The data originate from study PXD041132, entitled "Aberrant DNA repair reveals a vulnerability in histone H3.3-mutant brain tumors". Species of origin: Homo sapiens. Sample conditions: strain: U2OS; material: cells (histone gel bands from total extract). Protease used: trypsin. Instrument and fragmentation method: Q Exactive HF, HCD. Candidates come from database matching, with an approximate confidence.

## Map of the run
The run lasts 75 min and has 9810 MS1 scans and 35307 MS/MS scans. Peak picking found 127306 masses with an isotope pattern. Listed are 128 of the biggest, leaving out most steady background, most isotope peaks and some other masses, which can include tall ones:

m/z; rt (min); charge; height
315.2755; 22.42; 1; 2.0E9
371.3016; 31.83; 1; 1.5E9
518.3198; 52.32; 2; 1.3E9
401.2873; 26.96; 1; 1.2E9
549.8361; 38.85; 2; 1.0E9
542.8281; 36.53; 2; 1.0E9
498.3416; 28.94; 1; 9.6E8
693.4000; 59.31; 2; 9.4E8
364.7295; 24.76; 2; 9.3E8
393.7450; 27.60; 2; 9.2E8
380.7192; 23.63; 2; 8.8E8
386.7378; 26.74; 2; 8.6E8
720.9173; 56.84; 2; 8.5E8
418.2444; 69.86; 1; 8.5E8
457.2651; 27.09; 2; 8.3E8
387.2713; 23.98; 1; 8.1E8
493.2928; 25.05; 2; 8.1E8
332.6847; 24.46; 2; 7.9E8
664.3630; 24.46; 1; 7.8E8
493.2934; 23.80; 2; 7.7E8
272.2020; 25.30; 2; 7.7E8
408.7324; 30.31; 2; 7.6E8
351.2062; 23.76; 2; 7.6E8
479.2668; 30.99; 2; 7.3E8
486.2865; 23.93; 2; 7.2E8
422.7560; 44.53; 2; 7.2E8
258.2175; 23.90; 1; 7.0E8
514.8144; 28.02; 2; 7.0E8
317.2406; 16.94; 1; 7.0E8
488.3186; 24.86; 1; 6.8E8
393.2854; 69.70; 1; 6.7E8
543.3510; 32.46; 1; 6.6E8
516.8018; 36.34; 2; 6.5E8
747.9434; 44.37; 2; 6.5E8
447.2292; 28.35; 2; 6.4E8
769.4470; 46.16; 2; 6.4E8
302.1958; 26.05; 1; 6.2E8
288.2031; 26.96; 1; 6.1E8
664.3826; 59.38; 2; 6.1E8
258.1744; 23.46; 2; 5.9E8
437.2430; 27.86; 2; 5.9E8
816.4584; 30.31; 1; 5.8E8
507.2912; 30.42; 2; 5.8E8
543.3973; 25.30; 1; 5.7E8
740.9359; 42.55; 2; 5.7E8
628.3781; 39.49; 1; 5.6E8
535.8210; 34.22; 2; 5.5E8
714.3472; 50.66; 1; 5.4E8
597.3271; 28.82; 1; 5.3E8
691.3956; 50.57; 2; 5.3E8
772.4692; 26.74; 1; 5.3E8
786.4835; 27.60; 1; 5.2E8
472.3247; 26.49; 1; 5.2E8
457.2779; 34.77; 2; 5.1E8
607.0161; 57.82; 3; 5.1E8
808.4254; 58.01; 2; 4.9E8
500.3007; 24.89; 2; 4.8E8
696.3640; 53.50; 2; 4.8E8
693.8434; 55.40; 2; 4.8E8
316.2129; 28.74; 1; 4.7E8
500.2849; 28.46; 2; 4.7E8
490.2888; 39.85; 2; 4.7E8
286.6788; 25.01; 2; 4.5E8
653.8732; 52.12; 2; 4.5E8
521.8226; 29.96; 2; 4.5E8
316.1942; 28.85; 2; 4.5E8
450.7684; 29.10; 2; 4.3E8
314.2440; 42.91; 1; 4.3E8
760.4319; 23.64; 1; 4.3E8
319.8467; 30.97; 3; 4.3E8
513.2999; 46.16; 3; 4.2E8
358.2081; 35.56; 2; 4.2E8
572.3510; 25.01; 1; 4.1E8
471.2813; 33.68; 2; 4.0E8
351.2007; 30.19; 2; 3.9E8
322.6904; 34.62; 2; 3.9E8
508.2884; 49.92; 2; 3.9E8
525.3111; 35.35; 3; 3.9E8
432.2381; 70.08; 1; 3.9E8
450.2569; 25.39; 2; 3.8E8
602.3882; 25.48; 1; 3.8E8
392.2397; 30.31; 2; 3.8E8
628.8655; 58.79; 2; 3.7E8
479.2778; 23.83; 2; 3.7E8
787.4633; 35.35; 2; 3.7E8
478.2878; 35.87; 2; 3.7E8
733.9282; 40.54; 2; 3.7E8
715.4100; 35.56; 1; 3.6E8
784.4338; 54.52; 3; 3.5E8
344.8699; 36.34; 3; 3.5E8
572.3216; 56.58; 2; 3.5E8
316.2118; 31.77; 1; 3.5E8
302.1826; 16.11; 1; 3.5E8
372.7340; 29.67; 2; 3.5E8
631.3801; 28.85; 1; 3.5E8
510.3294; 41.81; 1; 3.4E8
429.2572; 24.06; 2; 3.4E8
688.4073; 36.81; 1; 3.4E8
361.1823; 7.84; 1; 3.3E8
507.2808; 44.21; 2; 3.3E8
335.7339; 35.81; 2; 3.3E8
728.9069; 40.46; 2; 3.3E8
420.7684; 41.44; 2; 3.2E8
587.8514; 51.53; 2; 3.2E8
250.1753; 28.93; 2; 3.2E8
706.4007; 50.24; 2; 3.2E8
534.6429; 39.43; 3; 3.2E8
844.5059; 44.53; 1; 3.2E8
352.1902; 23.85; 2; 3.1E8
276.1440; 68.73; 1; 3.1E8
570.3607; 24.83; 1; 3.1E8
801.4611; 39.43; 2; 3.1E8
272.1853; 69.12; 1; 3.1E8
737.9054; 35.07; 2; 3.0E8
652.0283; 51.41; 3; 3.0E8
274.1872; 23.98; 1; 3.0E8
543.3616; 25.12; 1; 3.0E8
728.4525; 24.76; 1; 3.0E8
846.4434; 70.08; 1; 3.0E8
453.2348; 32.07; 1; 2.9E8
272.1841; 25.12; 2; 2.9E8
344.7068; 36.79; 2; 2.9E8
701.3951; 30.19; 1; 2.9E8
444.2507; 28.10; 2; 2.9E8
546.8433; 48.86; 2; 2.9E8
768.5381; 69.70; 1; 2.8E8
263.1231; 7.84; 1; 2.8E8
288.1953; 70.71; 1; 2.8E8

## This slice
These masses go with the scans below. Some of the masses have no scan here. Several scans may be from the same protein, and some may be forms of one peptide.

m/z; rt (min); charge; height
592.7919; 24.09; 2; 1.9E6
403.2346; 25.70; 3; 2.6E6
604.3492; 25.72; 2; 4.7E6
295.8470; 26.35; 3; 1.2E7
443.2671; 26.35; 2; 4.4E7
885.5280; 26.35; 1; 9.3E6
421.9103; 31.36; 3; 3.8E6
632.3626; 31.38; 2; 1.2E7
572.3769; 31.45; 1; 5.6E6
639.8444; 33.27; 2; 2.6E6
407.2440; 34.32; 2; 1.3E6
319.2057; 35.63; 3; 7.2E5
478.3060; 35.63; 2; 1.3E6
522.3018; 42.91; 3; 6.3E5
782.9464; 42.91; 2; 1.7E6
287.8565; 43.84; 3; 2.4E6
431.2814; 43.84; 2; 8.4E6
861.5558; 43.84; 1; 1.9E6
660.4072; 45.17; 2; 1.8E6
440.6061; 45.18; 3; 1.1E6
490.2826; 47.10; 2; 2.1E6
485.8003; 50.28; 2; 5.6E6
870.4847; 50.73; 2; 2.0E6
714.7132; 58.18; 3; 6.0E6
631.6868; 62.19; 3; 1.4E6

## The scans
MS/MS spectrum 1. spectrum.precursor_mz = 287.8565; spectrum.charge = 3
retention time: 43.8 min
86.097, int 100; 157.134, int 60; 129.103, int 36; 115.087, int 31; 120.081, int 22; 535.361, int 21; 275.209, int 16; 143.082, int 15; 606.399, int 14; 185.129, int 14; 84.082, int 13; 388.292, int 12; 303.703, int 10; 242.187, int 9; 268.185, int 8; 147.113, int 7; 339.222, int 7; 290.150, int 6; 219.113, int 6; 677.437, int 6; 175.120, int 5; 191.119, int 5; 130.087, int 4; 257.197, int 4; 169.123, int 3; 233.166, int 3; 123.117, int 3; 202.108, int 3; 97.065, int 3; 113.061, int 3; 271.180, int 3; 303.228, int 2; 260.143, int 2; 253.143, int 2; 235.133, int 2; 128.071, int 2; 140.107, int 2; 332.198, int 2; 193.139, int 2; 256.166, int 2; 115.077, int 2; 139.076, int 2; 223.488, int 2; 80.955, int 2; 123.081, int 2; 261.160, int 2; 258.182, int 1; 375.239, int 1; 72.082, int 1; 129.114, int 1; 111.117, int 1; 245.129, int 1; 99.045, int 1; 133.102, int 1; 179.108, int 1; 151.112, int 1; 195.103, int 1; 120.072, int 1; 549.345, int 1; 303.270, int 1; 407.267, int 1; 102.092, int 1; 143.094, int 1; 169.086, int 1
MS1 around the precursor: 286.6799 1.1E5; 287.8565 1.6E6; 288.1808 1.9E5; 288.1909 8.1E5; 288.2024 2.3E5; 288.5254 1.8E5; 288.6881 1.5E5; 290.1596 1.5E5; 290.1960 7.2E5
Peak labels:
| m/z | ion |
|---|---|
| 147.11 | y1+ +K |
| 275.21 | y2+ +K |
| 388.29 | y3+ +L |
| 535.36 | y4+ +F |
| 268.19 | y4++ |
| 606.40 | y5+ +A |
| 303.70 | y5++ |
| 677.44 | y6+ +A |
| 339.22 | y6++ |
| 185.13 | b2+ +AL |
| 256.17 | b3+ +A |
| 129.10 | y1-H2O+ |
| 130.09 | y1-NH3+ |
| 257.20 | y2-H2O+ |
| 258.18 | y2-NH3+ |
| 157.13 | a2+ |
| 115.09 | int AA-CO |
| 143.08 | int AA |
| 191.12 | int AF-CO |
| 219.11 | int AF |
| 233.17 | int FL-CO |
| 242.19 | int LK |
| 261.16 | int FL |
| 290.15 | int AAF |
| 332.20 | int AFL |
| 84.08 | immonium K-NH3 |
| 86.10 | immonium L/I |
| 120.08 | immonium F |
ID: ALAAFLKK, confident, 99%
Protein: Small ribosomal subunit protein eS19 (RPS19, P39019)

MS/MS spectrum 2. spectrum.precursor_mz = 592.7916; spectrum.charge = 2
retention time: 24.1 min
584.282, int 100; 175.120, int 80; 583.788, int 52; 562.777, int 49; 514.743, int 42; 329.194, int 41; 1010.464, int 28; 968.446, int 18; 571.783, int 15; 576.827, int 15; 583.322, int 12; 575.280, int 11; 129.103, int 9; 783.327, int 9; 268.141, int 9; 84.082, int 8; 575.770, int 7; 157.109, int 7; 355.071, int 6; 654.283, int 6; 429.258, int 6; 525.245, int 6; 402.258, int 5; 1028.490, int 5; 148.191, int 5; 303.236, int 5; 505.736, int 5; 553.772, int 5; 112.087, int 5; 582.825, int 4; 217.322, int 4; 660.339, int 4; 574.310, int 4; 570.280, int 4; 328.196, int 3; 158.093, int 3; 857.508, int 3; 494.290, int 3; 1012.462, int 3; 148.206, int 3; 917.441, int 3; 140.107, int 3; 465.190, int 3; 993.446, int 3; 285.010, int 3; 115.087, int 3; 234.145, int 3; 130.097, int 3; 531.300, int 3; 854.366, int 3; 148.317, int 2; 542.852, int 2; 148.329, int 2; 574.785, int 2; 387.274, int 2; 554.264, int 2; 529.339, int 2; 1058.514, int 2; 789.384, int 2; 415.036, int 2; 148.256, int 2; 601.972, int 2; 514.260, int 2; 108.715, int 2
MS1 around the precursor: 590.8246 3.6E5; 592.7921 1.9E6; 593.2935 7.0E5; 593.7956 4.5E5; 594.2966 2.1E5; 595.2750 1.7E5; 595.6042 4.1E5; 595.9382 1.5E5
Peak labels:
| m/z | ion |
|---|---|
| 175.12 | y1+ +R |
| 402.26 | y3+ +AR |
| 531.30 | y4+ +E |
| 660.34 | y5+ +E |
| 789.38 | y6+ +E |
| 917.44 | y7+ +Q |
| 268.14 | b2+ +[Gln->pyro-Glu]-QR |
| 525.25 | b4+ +QE |
| 654.28 | b5+ +E |
| 783.33 | b6+ +E |
| 854.37 | b7+ +A |
| 1010.46 | b8+ +R |
| 505.74 | b8++ |
| 157.11 | y1-H2O+ |
| 158.09 | y1-NH3+ |
| 993.45 | b8-NH3+ |
| 583.79 | prec-H2O++ |
| 584.28 | prec-NH3++ |
| 112.09 | immonium R-NH3 |
ID: [Gln->pyro-Glu]-QRQEEEARR, confident, 99%
Protein: 26S proteasome non-ATPase regulatory subunit 4 (PSMD4, P55036)

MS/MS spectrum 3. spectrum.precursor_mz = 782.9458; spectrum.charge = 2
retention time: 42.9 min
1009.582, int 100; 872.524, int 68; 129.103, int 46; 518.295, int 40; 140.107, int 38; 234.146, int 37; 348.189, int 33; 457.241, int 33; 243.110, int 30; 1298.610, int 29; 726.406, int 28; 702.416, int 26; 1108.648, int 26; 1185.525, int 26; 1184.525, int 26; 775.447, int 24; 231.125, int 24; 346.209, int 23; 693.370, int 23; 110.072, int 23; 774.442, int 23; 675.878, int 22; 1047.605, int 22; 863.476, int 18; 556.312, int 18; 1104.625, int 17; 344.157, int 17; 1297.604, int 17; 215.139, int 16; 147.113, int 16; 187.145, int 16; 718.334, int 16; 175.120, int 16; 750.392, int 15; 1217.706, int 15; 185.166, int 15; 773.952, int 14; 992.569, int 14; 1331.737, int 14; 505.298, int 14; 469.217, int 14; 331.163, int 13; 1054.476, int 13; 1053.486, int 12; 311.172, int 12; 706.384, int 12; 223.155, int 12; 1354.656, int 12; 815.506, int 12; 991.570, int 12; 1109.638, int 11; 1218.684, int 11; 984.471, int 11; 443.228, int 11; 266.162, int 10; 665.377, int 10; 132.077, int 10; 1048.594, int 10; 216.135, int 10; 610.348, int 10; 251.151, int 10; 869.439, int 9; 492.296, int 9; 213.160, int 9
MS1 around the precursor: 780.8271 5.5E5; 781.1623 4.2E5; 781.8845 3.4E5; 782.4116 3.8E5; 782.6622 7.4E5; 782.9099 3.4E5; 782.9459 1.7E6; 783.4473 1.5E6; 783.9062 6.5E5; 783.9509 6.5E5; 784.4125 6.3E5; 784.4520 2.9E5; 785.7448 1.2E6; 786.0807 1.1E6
Peak labels:
| m/z | ion |
|---|---|
| 147.11 | y1+ +K |
| 234.15 | y2+ +S |
| 348.19 | y3+ +N |
| 518.30 | y5+ +GL |
| 702.42 | y6+ +K[Propionyl] |
| 815.51 | y7+ +L |
| 872.52 | y8+ +G |
| 1009.58 | y9+ +H |
| 505.30 | y9++ |
| 1108.65 | y10+ +V |
| 675.88 | y12++ +NQ |
| 726.41 | y13++ +T |
| 215.14 | b2+ +IT |
| 457.24 | b4+ +NQ |
| 556.31 | b5+ +V |
| 693.37 | b6+ +H |
| 750.39 | b7+ +G |
| 863.48 | b8+ +L |
| 1047.61 | b9+ +K[Propionyl] |
| 1104.63 | b10+ +G |
| 1217.71 | b11+ +L |
| 1331.74 | b12+ +N |
| 129.10 | y1-H2O+ |
| 216.14 | y2-H2O+ |
| 331.16 | y3-NH3+ |
| 991.57 | y9-H2O+ |
| 1218.68 | y11-H2O+ |
| 610.35 | y11-NH3++ |
| 311.17 | b3-H2O+ |
| 187.15 | a2+ |
| 665.38 | a6+ |
| 773.95 | prec-H2O++ |
| 774.44 | prec-NH3++ |
| 243.11 | int NQ |
| 344.16 | int TNQ |
| 443.23 | int TNQV |
| 492.30 | int HGLK[Propionyl] |
| 110.07 | immonium H |
| 992.57 | y9-H2O+ iso1 |
ID: ITNQVHGLK[Propionyl]GLNSK, fairly confident, 90%
Protein: 26S proteasome non-ATPase regulatory subunit 7 (PSMD7, P51665)

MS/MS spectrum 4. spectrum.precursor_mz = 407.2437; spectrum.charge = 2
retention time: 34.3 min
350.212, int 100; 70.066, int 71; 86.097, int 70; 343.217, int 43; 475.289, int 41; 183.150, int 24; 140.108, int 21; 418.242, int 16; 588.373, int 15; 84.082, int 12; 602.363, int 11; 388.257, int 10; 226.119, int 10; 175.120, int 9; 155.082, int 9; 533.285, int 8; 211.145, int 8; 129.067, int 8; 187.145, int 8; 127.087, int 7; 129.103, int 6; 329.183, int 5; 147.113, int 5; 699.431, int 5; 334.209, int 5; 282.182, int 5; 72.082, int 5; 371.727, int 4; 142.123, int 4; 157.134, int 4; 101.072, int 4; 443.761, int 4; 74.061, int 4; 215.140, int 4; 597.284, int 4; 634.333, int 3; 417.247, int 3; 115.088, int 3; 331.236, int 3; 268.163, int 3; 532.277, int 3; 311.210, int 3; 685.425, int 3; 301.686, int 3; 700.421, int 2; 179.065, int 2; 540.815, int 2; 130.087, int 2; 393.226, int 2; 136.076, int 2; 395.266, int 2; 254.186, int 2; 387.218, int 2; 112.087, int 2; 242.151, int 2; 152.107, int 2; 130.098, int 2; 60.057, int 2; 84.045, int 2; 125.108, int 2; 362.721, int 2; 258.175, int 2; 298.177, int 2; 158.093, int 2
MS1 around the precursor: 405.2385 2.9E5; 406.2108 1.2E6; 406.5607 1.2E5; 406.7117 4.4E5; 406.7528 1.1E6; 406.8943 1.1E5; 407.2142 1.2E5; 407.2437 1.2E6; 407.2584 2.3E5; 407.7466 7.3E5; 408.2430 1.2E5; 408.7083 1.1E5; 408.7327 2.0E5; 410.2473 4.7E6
Peak labels:
| m/z | ion |
|---|---|
| 147.11 | y1+ +K |
| 331.24 | y2+ +K[Propionyl] |
| 388.26 | y3+ +G |
| 475.29 | y4+ +S |
| 588.37 | y5+ +L |
| 685.43 | y6+ +P |
| 343.22 | y6++ |
| 371.73 | y7++ +G |
| 129.07 | b2+ +AG |
| 226.12 | b3+ +P |
| 129.10 | y1-H2O+ |
| 130.09 | y1-NH3+ |
| 334.21 | y6-H2O++ |
| 362.72 | y7-H2O++ |
| 101.07 | a2+ |
| 127.09 | int GP-CO |
| 155.08 | int GP |
| 183.15 | int PL-CO |
| 211.15 | int PL |
| 242.15 | int GK[Propionyl] |
| 298.18 | int PLS |
| 329.18 | int SGK[Propionyl] |
| 70.07 | immonium P |
| 84.08 | immonium K-NH3 |
| 86.10 | immonium L/I |
ID: AGPLSGK[Propionyl]K, fairly confident, 90%
Protein: Probable ATP-dependent RNA helicase DDX5 (DDX5, P17844)

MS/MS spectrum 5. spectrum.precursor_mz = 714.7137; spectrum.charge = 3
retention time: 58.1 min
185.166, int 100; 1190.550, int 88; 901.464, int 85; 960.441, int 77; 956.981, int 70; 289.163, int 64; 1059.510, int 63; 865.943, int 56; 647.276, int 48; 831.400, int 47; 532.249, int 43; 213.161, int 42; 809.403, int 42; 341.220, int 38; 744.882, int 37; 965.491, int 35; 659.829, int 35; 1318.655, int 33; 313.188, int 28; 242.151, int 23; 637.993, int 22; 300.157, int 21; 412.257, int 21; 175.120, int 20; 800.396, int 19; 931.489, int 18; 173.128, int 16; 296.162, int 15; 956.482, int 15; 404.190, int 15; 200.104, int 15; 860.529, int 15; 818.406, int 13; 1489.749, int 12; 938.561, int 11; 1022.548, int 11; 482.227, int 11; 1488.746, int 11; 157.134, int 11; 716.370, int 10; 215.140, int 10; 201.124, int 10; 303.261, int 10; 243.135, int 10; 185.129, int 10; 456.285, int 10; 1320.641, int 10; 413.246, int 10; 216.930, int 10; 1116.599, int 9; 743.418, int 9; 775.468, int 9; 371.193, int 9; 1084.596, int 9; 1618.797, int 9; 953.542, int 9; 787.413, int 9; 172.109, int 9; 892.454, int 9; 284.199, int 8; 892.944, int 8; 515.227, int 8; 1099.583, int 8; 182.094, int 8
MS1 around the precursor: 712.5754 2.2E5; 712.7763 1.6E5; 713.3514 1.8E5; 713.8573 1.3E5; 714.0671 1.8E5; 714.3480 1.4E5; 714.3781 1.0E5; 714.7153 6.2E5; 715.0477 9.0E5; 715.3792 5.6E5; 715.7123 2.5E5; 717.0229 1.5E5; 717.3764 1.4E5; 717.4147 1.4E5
Peak labels:
| m/z | ion |
|---|---|
| 175.12 | y1+ +R |
| 289.16 | y3+ +GG |
| 404.19 | y4+ +D |
| 532.25 | y5+ +Q |
| 647.28 | y6+ +D |
| 831.40 | y7+ +K[Propionyl] |
| 960.44 | y8+ +E |
| 1059.51 | y9+ +V |
| 1190.55 | y10+ +M |
| 1318.66 | y11+ +K |
| 659.83 | y11++ |
| 716.37 | y12++ +L |
| 1488.75 | y13+ +G |
| 744.88 | y13++ |
| 809.40 | y14++ +E |
| 865.94 | y15++ +L |
| 901.46 | y16++ +A |
| 965.49 | y17++ +Q |
| 213.16 | b2+ +VL |
| 341.22 | b3+ +Q |
| 412.26 | b4+ +A |
| 515.23 | y5-NH3+ |
| 800.40 | y14-H2O++ |
| 892.45 | y16-H2O++ |
| 892.94 | y16-NH3++ |
| 956.48 | y17-H2O++ |
| 956.98 | y17-NH3++ |
| 185.17 | a2+ |
| 157.13 | int AL-CO |
| 172.11 | int QA-CO |
| 185.13 | int AL |
| 200.10 | int QA |
| 215.14 | int LE-CO |
| 242.15 | int LQ |
| 243.14 | int LE |
| 300.16 | int K[Propionyl]D |
| 313.19 | int LQA |
| 371.19 | int ALEG |
| 1489.75 | y13+ iso1 |
ID: VLQALEGLKMVEK[Propionyl]DQDGGR, fairly confident, 90%
Protein: Small ribosomal subunit protein eS19 (RPS19, P39019)

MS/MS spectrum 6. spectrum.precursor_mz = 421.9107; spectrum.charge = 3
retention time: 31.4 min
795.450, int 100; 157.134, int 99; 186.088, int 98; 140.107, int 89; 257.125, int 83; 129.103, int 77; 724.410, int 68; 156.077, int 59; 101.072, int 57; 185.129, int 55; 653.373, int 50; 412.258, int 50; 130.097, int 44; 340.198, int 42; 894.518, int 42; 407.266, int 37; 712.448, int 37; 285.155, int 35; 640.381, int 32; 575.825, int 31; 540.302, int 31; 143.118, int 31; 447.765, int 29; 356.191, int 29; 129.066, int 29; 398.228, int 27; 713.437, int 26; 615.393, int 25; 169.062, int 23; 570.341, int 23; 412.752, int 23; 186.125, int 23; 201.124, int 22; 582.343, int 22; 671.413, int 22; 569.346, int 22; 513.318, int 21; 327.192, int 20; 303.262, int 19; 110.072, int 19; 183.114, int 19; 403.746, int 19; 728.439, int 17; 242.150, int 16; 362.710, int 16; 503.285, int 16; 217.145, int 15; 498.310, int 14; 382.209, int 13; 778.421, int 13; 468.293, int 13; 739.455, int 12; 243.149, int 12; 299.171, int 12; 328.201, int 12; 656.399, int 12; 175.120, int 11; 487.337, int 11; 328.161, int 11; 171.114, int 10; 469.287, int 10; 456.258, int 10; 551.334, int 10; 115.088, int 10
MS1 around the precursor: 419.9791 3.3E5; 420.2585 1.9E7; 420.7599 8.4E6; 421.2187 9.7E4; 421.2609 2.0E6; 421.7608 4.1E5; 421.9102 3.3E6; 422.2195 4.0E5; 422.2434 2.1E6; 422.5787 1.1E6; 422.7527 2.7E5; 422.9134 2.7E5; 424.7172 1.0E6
Peak labels:
| m/z | ion |
|---|---|
| 156.08 | y1+ +H |
| 340.20 | y2+ +K[Propionyl] |
| 468.29 | y3+ +K |
| 582.34 | y4+ +N |
| 653.37 | y5+ +A |
| 327.19 | y5++ |
| 724.41 | y6+ +A |
| 362.71 | y6++ |
| 795.45 | y7+ +A |
| 398.23 | y7++ |
| 894.52 | y8+ +V |
| 447.77 | y8++ |
| 540.30 | y10++ +GQ |
| 575.83 | y11++ +A |
| 185.13 | b2+ +IA |
| 242.15 | b3+ +G |
| 503.29 | y9-NH3++ |
| 778.42 | b9-H2O+ |
| 157.13 | a2+ |
| 257.13 | int AGQ |
| 285.16 | int GQV |
| 299.17 | int QVA |
| 328.16 | int AAAN |
| 101.07 | immonium Q |
| 110.07 | immonium H |
ID: IAGQVAAANKK[Propionyl]H, fairly confident, 85%
Protein: Small ribosomal subunit protein eS19 (RPS19, P39019)

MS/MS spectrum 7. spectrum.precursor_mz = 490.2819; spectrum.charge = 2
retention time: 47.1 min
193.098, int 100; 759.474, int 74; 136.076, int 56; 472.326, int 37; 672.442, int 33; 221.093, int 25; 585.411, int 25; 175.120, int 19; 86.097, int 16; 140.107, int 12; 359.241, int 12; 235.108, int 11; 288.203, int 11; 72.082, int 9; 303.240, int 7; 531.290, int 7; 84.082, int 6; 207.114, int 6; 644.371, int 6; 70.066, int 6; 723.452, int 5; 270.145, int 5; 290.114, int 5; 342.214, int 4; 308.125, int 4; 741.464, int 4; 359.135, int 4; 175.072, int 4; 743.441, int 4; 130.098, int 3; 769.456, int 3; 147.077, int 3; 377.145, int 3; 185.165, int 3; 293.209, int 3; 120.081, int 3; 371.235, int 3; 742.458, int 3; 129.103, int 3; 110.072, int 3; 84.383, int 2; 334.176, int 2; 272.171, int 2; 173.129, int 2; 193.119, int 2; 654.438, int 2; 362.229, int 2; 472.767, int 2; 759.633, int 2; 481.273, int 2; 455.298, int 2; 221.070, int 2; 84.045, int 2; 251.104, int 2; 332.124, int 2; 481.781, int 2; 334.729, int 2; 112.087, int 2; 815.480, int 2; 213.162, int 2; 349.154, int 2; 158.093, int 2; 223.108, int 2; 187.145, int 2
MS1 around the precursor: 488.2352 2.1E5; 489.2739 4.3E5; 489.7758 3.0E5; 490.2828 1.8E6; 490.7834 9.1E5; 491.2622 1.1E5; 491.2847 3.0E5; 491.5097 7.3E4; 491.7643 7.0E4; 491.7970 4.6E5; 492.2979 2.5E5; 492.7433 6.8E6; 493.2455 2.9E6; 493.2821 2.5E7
Peak labels:
| m/z | ion |
|---|---|
| 175.12 | y1+ +R |
| 359.24 | y2+ +K[Propionyl] |
| 472.33 | y3+ +L |
| 585.41 | y4+ +L |
| 293.21 | y4++ |
| 672.44 | y5+ +S |
| 759.47 | y6+ +S |
| 221.09 | b2+ +GY |
| 308.13 | b3+ +S |
| 158.09 | y1-NH3+ |
| 342.21 | y2-NH3+ |
| 455.30 | y3-NH3+ |
| 654.44 | y5-H2O+ |
| 741.46 | y6-H2O+ |
| 371.24 | y6-H2O++ |
| 290.11 | b3-H2O+ |
| 377.15 | b4-H2O+ |
| 193.10 | a2+ |
| 147.08 | int SS-CO |
| 175.07 | int SS |
| 223.11 | int YS-CO |
| 251.10 | int YS |
| 86.10 | immonium L/I |
| 112.09 | immonium R-NH3 |
| 136.08 | immonium Y |
ID: GYSSLLK[Propionyl]R, fairly confident, 90%
Protein: Probable ATP-dependent RNA helicase DDX5 (DDX5, P17844)

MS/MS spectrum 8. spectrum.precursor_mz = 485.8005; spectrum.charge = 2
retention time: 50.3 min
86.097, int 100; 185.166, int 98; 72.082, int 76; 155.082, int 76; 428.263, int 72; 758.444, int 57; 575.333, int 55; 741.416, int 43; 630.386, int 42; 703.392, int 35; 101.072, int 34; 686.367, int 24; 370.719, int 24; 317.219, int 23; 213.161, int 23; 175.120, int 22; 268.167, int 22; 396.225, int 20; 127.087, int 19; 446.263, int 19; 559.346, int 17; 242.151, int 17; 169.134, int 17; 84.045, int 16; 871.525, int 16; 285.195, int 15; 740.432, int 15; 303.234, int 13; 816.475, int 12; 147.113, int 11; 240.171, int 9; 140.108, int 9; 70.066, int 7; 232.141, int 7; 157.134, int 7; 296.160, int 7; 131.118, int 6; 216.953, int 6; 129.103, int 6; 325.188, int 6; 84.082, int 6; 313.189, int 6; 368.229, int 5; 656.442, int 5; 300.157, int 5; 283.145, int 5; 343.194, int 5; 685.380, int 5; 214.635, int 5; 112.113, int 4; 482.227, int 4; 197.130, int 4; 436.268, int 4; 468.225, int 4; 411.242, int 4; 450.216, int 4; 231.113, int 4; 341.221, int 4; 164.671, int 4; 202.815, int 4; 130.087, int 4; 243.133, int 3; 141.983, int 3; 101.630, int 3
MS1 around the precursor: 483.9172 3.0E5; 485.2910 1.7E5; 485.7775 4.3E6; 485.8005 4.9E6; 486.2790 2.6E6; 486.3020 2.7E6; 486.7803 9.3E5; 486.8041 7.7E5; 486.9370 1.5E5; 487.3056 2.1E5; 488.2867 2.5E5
Compared with scan 5, this peptide measures about 1171.53 Da lighter. Recurring here: that scan's b2+ and b3+. Shifted by that mass: that scan's y13+ to 317.22 (y3+ here).
Peak labels:
| m/z | ion |
|---|---|
| 147.11 | y1+ +K |
| 317.22 | y3+ +GL |
| 446.26 | y4+ +E |
| 559.35 | y5+ +L |
| 630.39 | y6+ +A |
| 758.44 | y7+ +Q |
| 871.53 | y8+ +L |
| 436.27 | y8++ |
| 213.16 | b2+ +VL |
| 341.22 | b3+ +Q |
| 129.10 | y1-H2O+ |
| 130.09 | y1-NH3+ |
| 740.43 | y7-H2O+ |
| 741.42 | y7-NH3+ |
| 370.72 | y7-H2O++ |
| 185.17 | a2+ |
| 242.15 | int LQ |
| 243.13 | int LE |
| 300.16 | int LEG |
| 313.19 | int LQA |
| 72.08 | immonium V |
| 84.05 | immonium E-H2O |
| 84.08 | immonium K-NH3 |
| 86.10 | immonium L/I |
| 101.07 | immonium Q |
ID: VLQALEGLK, confident, 99%
Protein: Small ribosomal subunit protein eS19 (RPS19, P39019)

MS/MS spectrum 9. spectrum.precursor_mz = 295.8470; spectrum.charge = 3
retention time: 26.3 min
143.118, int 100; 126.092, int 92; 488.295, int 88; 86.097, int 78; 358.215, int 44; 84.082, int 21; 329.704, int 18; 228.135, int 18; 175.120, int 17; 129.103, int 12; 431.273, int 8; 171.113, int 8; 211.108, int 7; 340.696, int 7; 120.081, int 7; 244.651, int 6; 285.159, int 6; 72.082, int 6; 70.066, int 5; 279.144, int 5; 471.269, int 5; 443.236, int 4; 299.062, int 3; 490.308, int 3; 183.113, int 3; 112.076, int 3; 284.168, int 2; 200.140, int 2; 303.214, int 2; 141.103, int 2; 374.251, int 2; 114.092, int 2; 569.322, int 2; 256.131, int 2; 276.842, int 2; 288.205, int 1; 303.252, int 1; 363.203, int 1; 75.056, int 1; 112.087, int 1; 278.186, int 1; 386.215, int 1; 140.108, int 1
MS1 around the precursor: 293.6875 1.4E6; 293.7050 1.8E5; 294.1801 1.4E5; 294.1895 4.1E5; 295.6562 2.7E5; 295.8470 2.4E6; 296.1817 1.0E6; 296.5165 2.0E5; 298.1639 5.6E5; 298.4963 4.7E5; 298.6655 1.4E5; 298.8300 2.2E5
Peak labels:
| m/z | ion |
|---|---|
| 303.21 | y2+ +RK |
| 431.27 | y4+ +AG |
| 329.70 | y6++ +VQ |
| 358.22 | y7++ +G |
| 276.84 | y8+++ +L |
| 171.11 | b2+ +GL |
| 228.14 | b3+ +G |
| 129.10 | y1-H2O+ |
| 143.12 | a2+ |
| 200.14 | a3+ |
| 72.08 | immonium V |
| 84.08 | immonium K-NH3 |
| 86.10 | immonium L/I |
| 112.09 | immonium R-NH3 |
ID: GLGVQAGRK, fairly confident, 90%
Protein: Melanoma-associated antigen E1 (MAGEE1, Q9HCI5)

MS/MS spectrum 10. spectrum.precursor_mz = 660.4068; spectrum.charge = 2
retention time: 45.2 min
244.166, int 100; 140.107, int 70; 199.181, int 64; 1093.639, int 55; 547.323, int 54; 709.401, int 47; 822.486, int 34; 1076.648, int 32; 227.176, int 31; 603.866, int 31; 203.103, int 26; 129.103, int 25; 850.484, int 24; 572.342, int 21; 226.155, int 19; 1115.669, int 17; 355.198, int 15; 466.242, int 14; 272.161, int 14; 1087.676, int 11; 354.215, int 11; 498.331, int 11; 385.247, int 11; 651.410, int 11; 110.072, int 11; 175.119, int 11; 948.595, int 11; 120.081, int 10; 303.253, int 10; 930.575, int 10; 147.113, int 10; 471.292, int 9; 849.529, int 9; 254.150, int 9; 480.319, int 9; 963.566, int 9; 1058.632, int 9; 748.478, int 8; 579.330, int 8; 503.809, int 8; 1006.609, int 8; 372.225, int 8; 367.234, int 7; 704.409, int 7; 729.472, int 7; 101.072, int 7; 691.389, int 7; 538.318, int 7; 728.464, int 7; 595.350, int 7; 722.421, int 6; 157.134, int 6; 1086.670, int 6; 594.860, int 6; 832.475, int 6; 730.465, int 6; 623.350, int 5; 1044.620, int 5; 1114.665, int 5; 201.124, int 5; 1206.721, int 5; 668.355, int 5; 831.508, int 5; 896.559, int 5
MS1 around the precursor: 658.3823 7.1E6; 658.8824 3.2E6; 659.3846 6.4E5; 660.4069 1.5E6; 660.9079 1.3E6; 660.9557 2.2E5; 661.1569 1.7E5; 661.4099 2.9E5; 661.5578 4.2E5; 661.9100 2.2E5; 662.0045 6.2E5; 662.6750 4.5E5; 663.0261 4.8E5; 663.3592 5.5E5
Peak labels:
| m/z | ion |
|---|---|
| 147.11 | y1+ +K |
| 244.17 | y2+ +P |
| 372.23 | y3+ +Q |
| 471.29 | y4+ +V |
| 572.34 | y5+ +T |
| 709.40 | y6+ +H |
| 822.49 | y7+ +L |
| 1006.61 | y8+ +K[Propionyl] |
| 503.81 | y8++ |
| 1093.64 | y9+ +S |
| 547.32 | y9++ |
| 1206.72 | y10+ +L |
| 603.87 | y10++ |
| 227.18 | b2+ +IL |
| 498.33 | b4+ +SK[Propionyl] |
| 748.48 | b6+ +LH |
| 849.53 | b7+ +T |
| 948.60 | b8+ +V |
| 1076.65 | b9+ +Q |
| 129.10 | y1-H2O+ |
| 226.16 | y2-H2O+ |
| 354.22 | y3-H2O+ |
| 691.39 | y6-H2O+ |
| 538.32 | y9-H2O++ |
| 594.86 | y10-H2O++ |
| 595.35 | y10-NH3++ |
| 480.32 | b4-H2O+ |
| 730.47 | b6-H2O+ |
| 831.51 | b7-H2O+ |
| 930.58 | b8-H2O+ |
| 1058.63 | b9-H2O+ |
| 199.18 | a2+ |
| 201.12 | int LS |
| 254.15 | int SK[Propionyl]-H2O |
| 272.16 | int SK[Propionyl] |
| 367.23 | int LSK[Propionyl]-H2O |
| 385.25 | int LSK[Propionyl] |
| 466.24 | int HTVQ |
| 101.07 | immonium Q |
| 110.07 | immonium H |
ID: ILSK[Propionyl]LHTVQPK, fairly confident, 90%
Protein: 26S proteasome non-ATPase regulatory subunit 4 (PSMD4, P55036) (or a close relative)

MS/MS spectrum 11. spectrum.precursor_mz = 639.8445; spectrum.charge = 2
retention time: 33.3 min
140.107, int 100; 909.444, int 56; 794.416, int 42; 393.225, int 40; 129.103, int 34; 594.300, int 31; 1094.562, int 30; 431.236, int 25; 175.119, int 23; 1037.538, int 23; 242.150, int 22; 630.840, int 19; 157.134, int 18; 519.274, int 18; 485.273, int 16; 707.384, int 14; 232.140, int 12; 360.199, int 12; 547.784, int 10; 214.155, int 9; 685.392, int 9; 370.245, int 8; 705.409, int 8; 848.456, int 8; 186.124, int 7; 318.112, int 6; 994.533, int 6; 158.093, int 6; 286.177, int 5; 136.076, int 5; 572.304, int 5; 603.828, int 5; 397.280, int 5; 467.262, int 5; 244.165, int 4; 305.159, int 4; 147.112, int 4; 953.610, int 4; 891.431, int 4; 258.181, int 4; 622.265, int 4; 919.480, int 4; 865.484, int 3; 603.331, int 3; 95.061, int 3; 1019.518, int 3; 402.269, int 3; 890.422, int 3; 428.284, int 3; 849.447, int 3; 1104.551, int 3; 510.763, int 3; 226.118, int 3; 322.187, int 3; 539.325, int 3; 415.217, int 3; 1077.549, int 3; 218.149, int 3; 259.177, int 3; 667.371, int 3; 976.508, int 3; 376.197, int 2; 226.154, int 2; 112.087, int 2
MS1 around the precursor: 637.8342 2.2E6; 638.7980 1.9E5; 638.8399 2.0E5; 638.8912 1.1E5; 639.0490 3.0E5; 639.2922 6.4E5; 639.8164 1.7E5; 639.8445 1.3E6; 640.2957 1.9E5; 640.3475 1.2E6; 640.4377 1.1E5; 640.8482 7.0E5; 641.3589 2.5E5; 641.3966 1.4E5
Peak labels:
| m/z | ion |
|---|---|
| 175.12 | y1+ +R |
| 232.14 | y2+ +G |
| 360.20 | y3+ +Q |
| 431.24 | y4+ +A |
| 594.30 | y5+ +Y |
| 707.38 | y6+ +L |
| 794.42 | y7+ +S |
| 909.44 | y8+ +D |
| 1037.54 | y9+ +K |
| 519.27 | y9++ |
| 1094.56 | y10+ +G |
| 547.78 | y10++ |
| 242.15 | b2+ +K[Propionyl]G |
| 370.25 | b3+ +K |
| 485.27 | b4+ +D |
| 572.30 | b5+ +S |
| 685.39 | b6+ +L |
| 848.46 | b7+ +Y |
| 158.09 | y1-NH3+ |
| 891.43 | y8-H2O+ |
| 1019.52 | y9-H2O+ |
| 510.76 | y9-NH3++ |
| 467.26 | b4-H2O+ |
| 667.37 | b6-H2O+ |
| 157.13 | a1+ |
| 214.16 | a2+ |
| 630.84 | prec-H2O++ |
| 186.12 | int GK |
| 112.09 | immonium R-NH3 |
| 136.08 | immonium Y |
ID: K[Propionyl]GKDSLYAQGR, tentative, 60%; else [Propionyl]-KGKDSLYAQGR, doubtful, 25%
Positional isomers that this scan does not fully resolve.
Protein: Ribosomal protein eL42-like (RPL36AL, Q969Q0)

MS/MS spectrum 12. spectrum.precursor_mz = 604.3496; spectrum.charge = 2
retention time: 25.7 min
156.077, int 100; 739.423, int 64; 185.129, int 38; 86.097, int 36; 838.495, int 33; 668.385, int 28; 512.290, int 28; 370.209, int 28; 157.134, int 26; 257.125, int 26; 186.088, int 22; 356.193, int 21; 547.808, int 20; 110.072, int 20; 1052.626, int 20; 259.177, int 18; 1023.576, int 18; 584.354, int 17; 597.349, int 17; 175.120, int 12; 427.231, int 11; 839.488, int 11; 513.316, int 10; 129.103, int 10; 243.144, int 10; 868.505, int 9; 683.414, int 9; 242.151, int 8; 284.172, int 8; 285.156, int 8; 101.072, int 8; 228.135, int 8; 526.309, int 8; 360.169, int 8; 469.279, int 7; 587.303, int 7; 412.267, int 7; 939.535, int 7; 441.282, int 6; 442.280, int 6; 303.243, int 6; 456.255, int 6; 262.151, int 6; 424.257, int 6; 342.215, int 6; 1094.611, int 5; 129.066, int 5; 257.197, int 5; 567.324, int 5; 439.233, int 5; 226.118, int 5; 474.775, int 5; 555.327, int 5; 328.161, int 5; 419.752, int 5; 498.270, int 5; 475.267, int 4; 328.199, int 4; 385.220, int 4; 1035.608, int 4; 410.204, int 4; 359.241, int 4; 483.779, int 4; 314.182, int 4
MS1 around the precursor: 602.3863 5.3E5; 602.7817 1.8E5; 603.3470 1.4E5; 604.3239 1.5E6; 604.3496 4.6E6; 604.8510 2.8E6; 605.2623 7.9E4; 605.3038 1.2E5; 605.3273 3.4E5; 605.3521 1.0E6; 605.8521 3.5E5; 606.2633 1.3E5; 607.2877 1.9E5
Against scan 6, the neutral mass is about 56.03 Da lighter. Recurring here: that scan's b2+, b3+ and y1+. Shifted by that mass: that scan's y2+ to 284.17, y3+ to 412.27, y4+ to 526.31, y5+ to 597.35, y6+ to 668.39.
Peak labels:
| m/z | ion |
|---|---|
| 156.08 | y1+ +H |
| 284.17 | y2+ +K |
| 412.27 | y3+ +K |
| 526.31 | y4+ +N |
| 597.35 | y5+ +A |
| 668.39 | y6+ +A |
| 739.42 | y7+ +A |
| 838.50 | y8+ +V |
| 419.75 | y8++ |
| 483.78 | y9++ +Q |
| 1023.58 | y10+ +G |
| 512.29 | y10++ |
| 1094.61 | y11+ +A |
| 547.81 | y11++ |
| 185.13 | b2+ +IA |
| 242.15 | b3+ +G |
| 370.21 | b4+ +Q |
| 469.28 | b5+ +V |
| 1052.63 | b11+ |
| 475.27 | y9-NH3++ |
| 157.13 | a2+ |
| 342.22 | a4+ |
| 441.28 | a5+ |
| 129.07 | int AG |
| 186.09 | int GQ |
| 228.14 | int QV |
| 243.14 | int NK |
| 257.13 | int AGQ |
| 257.20 | int KK |
| 285.16 | int GQV |
| 314.18 | int ANK |
| 328.16 | int AAAN |
| 356.19 | int AGQV |
| 385.22 | int AANK |
| 442.28 | int ANKK |
| 86.10 | immonium L/I |
| 101.07 | immonium Q |
| 110.07 | immonium H |
ID: IAGQVAAANKKH, confident, 99%
Protein: Small ribosomal subunit protein eS19 (RPS19, P39019)

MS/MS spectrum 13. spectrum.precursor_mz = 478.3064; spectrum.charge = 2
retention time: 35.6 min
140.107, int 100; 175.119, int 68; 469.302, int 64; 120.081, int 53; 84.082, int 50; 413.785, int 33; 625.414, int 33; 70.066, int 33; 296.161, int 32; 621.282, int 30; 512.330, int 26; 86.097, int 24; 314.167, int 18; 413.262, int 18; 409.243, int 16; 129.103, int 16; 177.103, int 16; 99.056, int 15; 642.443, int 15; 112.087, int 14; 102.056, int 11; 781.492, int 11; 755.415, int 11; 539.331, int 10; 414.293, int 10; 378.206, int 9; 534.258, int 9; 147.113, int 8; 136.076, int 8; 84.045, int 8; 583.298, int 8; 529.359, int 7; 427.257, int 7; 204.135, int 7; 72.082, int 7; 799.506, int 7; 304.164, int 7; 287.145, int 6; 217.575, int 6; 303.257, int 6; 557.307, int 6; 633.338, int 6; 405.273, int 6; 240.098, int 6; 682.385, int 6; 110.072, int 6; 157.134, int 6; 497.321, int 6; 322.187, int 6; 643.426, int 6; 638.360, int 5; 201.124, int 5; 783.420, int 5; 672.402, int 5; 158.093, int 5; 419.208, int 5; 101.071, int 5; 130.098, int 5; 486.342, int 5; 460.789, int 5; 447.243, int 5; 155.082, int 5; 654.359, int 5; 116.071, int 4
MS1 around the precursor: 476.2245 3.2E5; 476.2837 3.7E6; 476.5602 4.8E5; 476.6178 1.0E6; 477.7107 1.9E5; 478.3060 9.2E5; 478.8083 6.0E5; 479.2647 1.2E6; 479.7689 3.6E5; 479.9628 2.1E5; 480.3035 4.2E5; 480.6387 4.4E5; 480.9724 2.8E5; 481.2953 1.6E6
Peak labels:
| m/z | ion |
|---|---|
| 175.12 | y1+ +R |
| 529.36 | y4+ +VVR |
| 642.44 | y5+ +L |
| 413.79 | y6++ +K[Propionyl] |
| 314.17 | b2+ +EK[Propionyl] |
| 427.26 | b3+ +L |
| 781.49 | b6+ +VVR |
| 158.09 | y1-NH3+ |
| 413.26 | y3-NH3+ |
| 512.33 | y4-NH3+ |
| 625.41 | y5-NH3+ |
| 405.27 | y6-NH3++ |
| 296.16 | b2-H2O+ |
| 409.24 | b3-H2O+ |
| 102.06 | a1+ |
| 469.30 | prec-H2O++ |
| 72.08 | immonium V |
| 84.05 | immonium E-H2O |
| 86.10 | immonium L/I |
| 112.09 | immonium R-NH3 |
ID: EK[Propionyl]LVVRR, fairly confident, 90%
Protein: Protein-glutamine gamma-glutamyltransferase 2 (TGM2, P21980)

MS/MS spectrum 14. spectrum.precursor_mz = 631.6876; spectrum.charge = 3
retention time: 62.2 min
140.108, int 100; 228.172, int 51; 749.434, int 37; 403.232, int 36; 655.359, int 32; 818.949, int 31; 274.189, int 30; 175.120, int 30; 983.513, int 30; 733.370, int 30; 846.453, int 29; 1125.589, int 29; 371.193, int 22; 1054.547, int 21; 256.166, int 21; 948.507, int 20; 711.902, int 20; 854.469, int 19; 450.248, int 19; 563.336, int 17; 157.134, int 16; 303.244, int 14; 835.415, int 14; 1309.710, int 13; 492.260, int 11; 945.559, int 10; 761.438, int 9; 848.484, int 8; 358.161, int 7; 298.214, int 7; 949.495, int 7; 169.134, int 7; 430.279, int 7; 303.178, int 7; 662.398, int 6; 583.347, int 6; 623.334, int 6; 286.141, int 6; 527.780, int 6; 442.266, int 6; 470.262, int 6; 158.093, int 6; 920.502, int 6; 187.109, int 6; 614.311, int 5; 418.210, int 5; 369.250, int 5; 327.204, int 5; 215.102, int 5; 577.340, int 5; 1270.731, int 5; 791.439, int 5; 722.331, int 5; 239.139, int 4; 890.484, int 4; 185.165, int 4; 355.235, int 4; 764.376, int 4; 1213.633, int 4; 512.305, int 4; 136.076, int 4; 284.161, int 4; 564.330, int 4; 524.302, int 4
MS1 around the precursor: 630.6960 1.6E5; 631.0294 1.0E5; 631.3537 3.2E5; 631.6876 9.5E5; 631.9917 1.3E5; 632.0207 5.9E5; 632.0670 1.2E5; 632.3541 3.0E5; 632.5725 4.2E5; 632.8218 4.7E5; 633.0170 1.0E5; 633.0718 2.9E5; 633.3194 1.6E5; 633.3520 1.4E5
Peak labels:
| m/z | ion |
|---|---|
| 175.12 | y1+ +R |
| 303.18 | y3+ +GA |
| 450.25 | y4+ +F |
| 563.34 | y5+ +I |
| 662.40 | y6+ +V |
| 749.43 | y7+ +S |
| 945.56 | y9+ +PV |
| 1270.73 | y12+ +PDI |
| 890.48 | y16++ |
| 355.24 | b3+ +IGK[Propionyl] |
| 623.33 | b5+ +MH |
| 835.42 | b7+ +PD |
| 418.21 | b7++ |
| 948.51 | b8+ +I |
| 158.09 | y1-NH3+ |
| 1213.63 | b11-H2O+ |
| 920.50 | a8+ |
| 284.16 | int PVS |
ID: IGK[Propionyl]MHPDIPVSVIFGAR, fairly confident, 90%
Protein: 1-acylglycerol-3-phosphate O-acyltransferase ABHD5 (ABHD5, Q8WTS1)

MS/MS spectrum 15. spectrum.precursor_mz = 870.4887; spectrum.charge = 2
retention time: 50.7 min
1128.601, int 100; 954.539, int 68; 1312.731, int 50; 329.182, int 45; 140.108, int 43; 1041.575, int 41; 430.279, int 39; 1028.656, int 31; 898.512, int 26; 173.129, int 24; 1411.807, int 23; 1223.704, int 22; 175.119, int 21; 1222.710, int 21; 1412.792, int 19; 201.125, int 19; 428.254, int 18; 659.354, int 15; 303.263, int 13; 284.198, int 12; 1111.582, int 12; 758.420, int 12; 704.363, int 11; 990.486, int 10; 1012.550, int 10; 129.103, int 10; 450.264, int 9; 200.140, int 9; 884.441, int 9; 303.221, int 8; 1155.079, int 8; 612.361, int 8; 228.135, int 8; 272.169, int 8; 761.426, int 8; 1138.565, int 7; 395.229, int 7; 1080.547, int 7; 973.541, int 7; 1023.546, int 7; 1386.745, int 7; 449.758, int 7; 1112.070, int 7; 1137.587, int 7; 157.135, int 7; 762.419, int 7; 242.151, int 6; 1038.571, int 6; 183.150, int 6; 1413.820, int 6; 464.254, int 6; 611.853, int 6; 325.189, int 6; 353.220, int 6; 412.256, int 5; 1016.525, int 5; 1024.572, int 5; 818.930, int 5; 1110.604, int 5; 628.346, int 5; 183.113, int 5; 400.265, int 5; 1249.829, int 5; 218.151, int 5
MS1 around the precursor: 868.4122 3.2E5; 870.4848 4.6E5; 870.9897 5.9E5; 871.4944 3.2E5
Peak labels:
| m/z | ion |
|---|---|
| 175.12 | y1+ +R |
| 430.28 | y4+ +GVV |
| 659.35 | y6+ +ND |
| 758.42 | y7+ +V |
| 954.54 | y9+ +PV |
| 1041.58 | y10+ +S |
| 1128.60 | y11+ +S |
| 1312.73 | y12+ +K[Propionyl] |
| 1411.81 | y13+ +V |
| 201.13 | b2+ +SL |
| 329.18 | b3+ +Q |
| 428.25 | b4+ +V |
| 612.36 | b5+ +K[Propionyl] |
| 1023.55 | y10-H2O+ |
| 1110.60 | y11-H2O+ |
| 1111.58 | y11-NH3+ |
| 761.43 | y14-H2O++ |
| 183.11 | b2-H2O+ |
| 173.13 | a2+ |
| 200.14 | int QV-CO |
| 228.14 | int QV |
| 242.15 | int LQ |
| 284.20 | int VK[Propionyl] |
| 412.26 | int QVK[Propionyl] |
ID: SLQVK[Propionyl]SSPVVNDGVVR, fairly confident, 90%
Protein: G-rich sequence factor 1 (GRSF1, Q12849)

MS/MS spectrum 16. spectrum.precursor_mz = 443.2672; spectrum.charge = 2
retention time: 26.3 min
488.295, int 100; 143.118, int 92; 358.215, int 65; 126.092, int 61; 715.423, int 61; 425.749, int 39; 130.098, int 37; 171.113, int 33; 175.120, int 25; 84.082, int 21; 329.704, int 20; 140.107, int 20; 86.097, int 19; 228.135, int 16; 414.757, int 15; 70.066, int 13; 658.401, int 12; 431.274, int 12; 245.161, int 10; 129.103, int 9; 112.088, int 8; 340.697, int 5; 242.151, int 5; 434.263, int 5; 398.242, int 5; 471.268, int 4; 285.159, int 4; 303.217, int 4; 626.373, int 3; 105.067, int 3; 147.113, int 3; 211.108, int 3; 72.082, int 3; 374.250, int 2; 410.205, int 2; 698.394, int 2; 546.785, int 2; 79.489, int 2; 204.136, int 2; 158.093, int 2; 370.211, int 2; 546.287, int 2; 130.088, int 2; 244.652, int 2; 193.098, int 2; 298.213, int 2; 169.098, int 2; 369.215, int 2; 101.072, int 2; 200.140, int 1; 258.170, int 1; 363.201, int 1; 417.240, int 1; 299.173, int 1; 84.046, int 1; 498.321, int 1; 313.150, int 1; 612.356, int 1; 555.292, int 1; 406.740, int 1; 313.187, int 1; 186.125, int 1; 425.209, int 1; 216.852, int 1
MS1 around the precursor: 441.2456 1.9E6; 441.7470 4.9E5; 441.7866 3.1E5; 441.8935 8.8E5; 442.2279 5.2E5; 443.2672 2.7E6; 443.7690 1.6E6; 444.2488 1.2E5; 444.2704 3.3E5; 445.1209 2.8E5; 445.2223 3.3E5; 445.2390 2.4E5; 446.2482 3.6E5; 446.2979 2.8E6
The same neutral mass as scan 9, at another charge and at about the same time. Recurring here: scan 9's b2+, b3+, y2+, y4+, y6++ and y7++.
Peak labels:
| m/z | ion |
|---|---|
| 147.11 | y1+ +K |
| 303.22 | y2+ +R |
| 431.27 | y4+ +AG |
| 658.40 | y6+ +VQ |
| 329.70 | y6++ |
| 715.42 | y7+ +G |
| 358.22 | y7++ |
| 414.76 | y8++ +L |
| 171.11 | b2+ +GL |
| 228.14 | b3+ +G |
| 370.21 | b8++ |
| 129.10 | y1-H2O+ |
| 130.09 | y1-NH3+ |
| 698.39 | y7-NH3+ |
| 143.12 | a2+ |
| 200.14 | a3+ |
| 434.26 | prec-H2O++ |
| 285.16 | int GVQ |
| 299.17 | int VQA |
| 398.24 | int LGVQ |
| 72.08 | immonium V |
| 84.05 | immonium Q-NH3 |
| 84.08 | immonium K-NH3 |
| 86.10 | immonium L/I |
| 101.07 | immonium Q |
| 112.09 | immonium R-NH3 |
ID: GLGVQAGRK, fairly confident, 95%
Protein: Melanoma-associated antigen E1 (MAGEE1, Q9HCI5)

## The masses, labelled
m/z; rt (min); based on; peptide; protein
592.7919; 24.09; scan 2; [Gln->pyro-Glu]-QRQEEEARR; PSMD4
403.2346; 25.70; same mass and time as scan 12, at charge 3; IAGQVAAANKKH; RPS19
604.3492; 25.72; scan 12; IAGQVAAANKKH; RPS19
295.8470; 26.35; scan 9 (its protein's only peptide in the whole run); GLGVQAGRK; MAGEE1 (rests on one peptide)
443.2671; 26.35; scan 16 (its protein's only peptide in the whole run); GLGVQAGRK; MAGEE1 (rests on one peptide)
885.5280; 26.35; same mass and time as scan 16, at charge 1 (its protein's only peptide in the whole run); GLGVQAGRK; MAGEE1 (rests on one peptide)
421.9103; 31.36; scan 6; IAGQVAAANKK[Propionyl]H; RPS19
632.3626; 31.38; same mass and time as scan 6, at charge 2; IAGQVAAANKK[Propionyl]H; RPS19
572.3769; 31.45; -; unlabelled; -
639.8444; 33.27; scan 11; K[Propionyl]GKDSLYAQGR (site uncertain); RPL36AL
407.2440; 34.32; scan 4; AGPLSGK[Propionyl]K; DDX5
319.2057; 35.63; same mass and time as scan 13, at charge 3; EK[Propionyl]LVVRR; TGM2
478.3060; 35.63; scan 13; EK[Propionyl]LVVRR; TGM2
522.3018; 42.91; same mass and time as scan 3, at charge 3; ITNQVHGLK[Propionyl]GLNSK; PSMD7
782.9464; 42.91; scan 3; ITNQVHGLK[Propionyl]GLNSK; PSMD7
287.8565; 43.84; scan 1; ALAAFLKK; RPS19
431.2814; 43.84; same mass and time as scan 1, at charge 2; ALAAFLKK; RPS19
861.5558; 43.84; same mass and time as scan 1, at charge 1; ALAAFLKK; RPS19
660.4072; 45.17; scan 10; ILSK[Propionyl]LHTVQPK; PSMD4 (or a close relative)
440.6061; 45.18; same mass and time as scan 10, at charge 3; ILSK[Propionyl]LHTVQPK; PSMD4 (or a close relative)
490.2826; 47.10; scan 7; GYSSLLK[Propionyl]R; DDX5
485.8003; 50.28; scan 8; VLQALEGLK; RPS19
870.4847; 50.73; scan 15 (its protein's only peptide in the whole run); SLQVK[Propionyl]SSPVVNDGVVR; GRSF1 (rests on one peptide)
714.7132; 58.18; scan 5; VLQALEGLKMVEK[Propionyl]DQDGGR; RPS19
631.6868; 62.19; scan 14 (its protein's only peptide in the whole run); IGK[Propionyl]MHPDIPVSVIFGAR; ABHD5 (rests on one peptide)

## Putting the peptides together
- Scans 1, 5, 6, 8 and 12: 4 peptides of Small ribosomal subunit protein eS19 (RPS19, P39019). These scans cover residues 17-24, 103-121 and 134-145 of its 145 residues.
- Scans 2 and 10: 2 peptides of 26S proteasome non-ATPase regulatory subunit 4 (PSMD4, P55036). These scans cover residues 71-81 and 229-237 of its 377 residues. 1 of the peptides could also come from a close relative.
- Scans 4 and 7: 2 peptides of Probable ATP-dependent RNA helicase DDX5 (DDX5, P17844). These scans cover residues 26-33 and 517-524 of its 614 residues.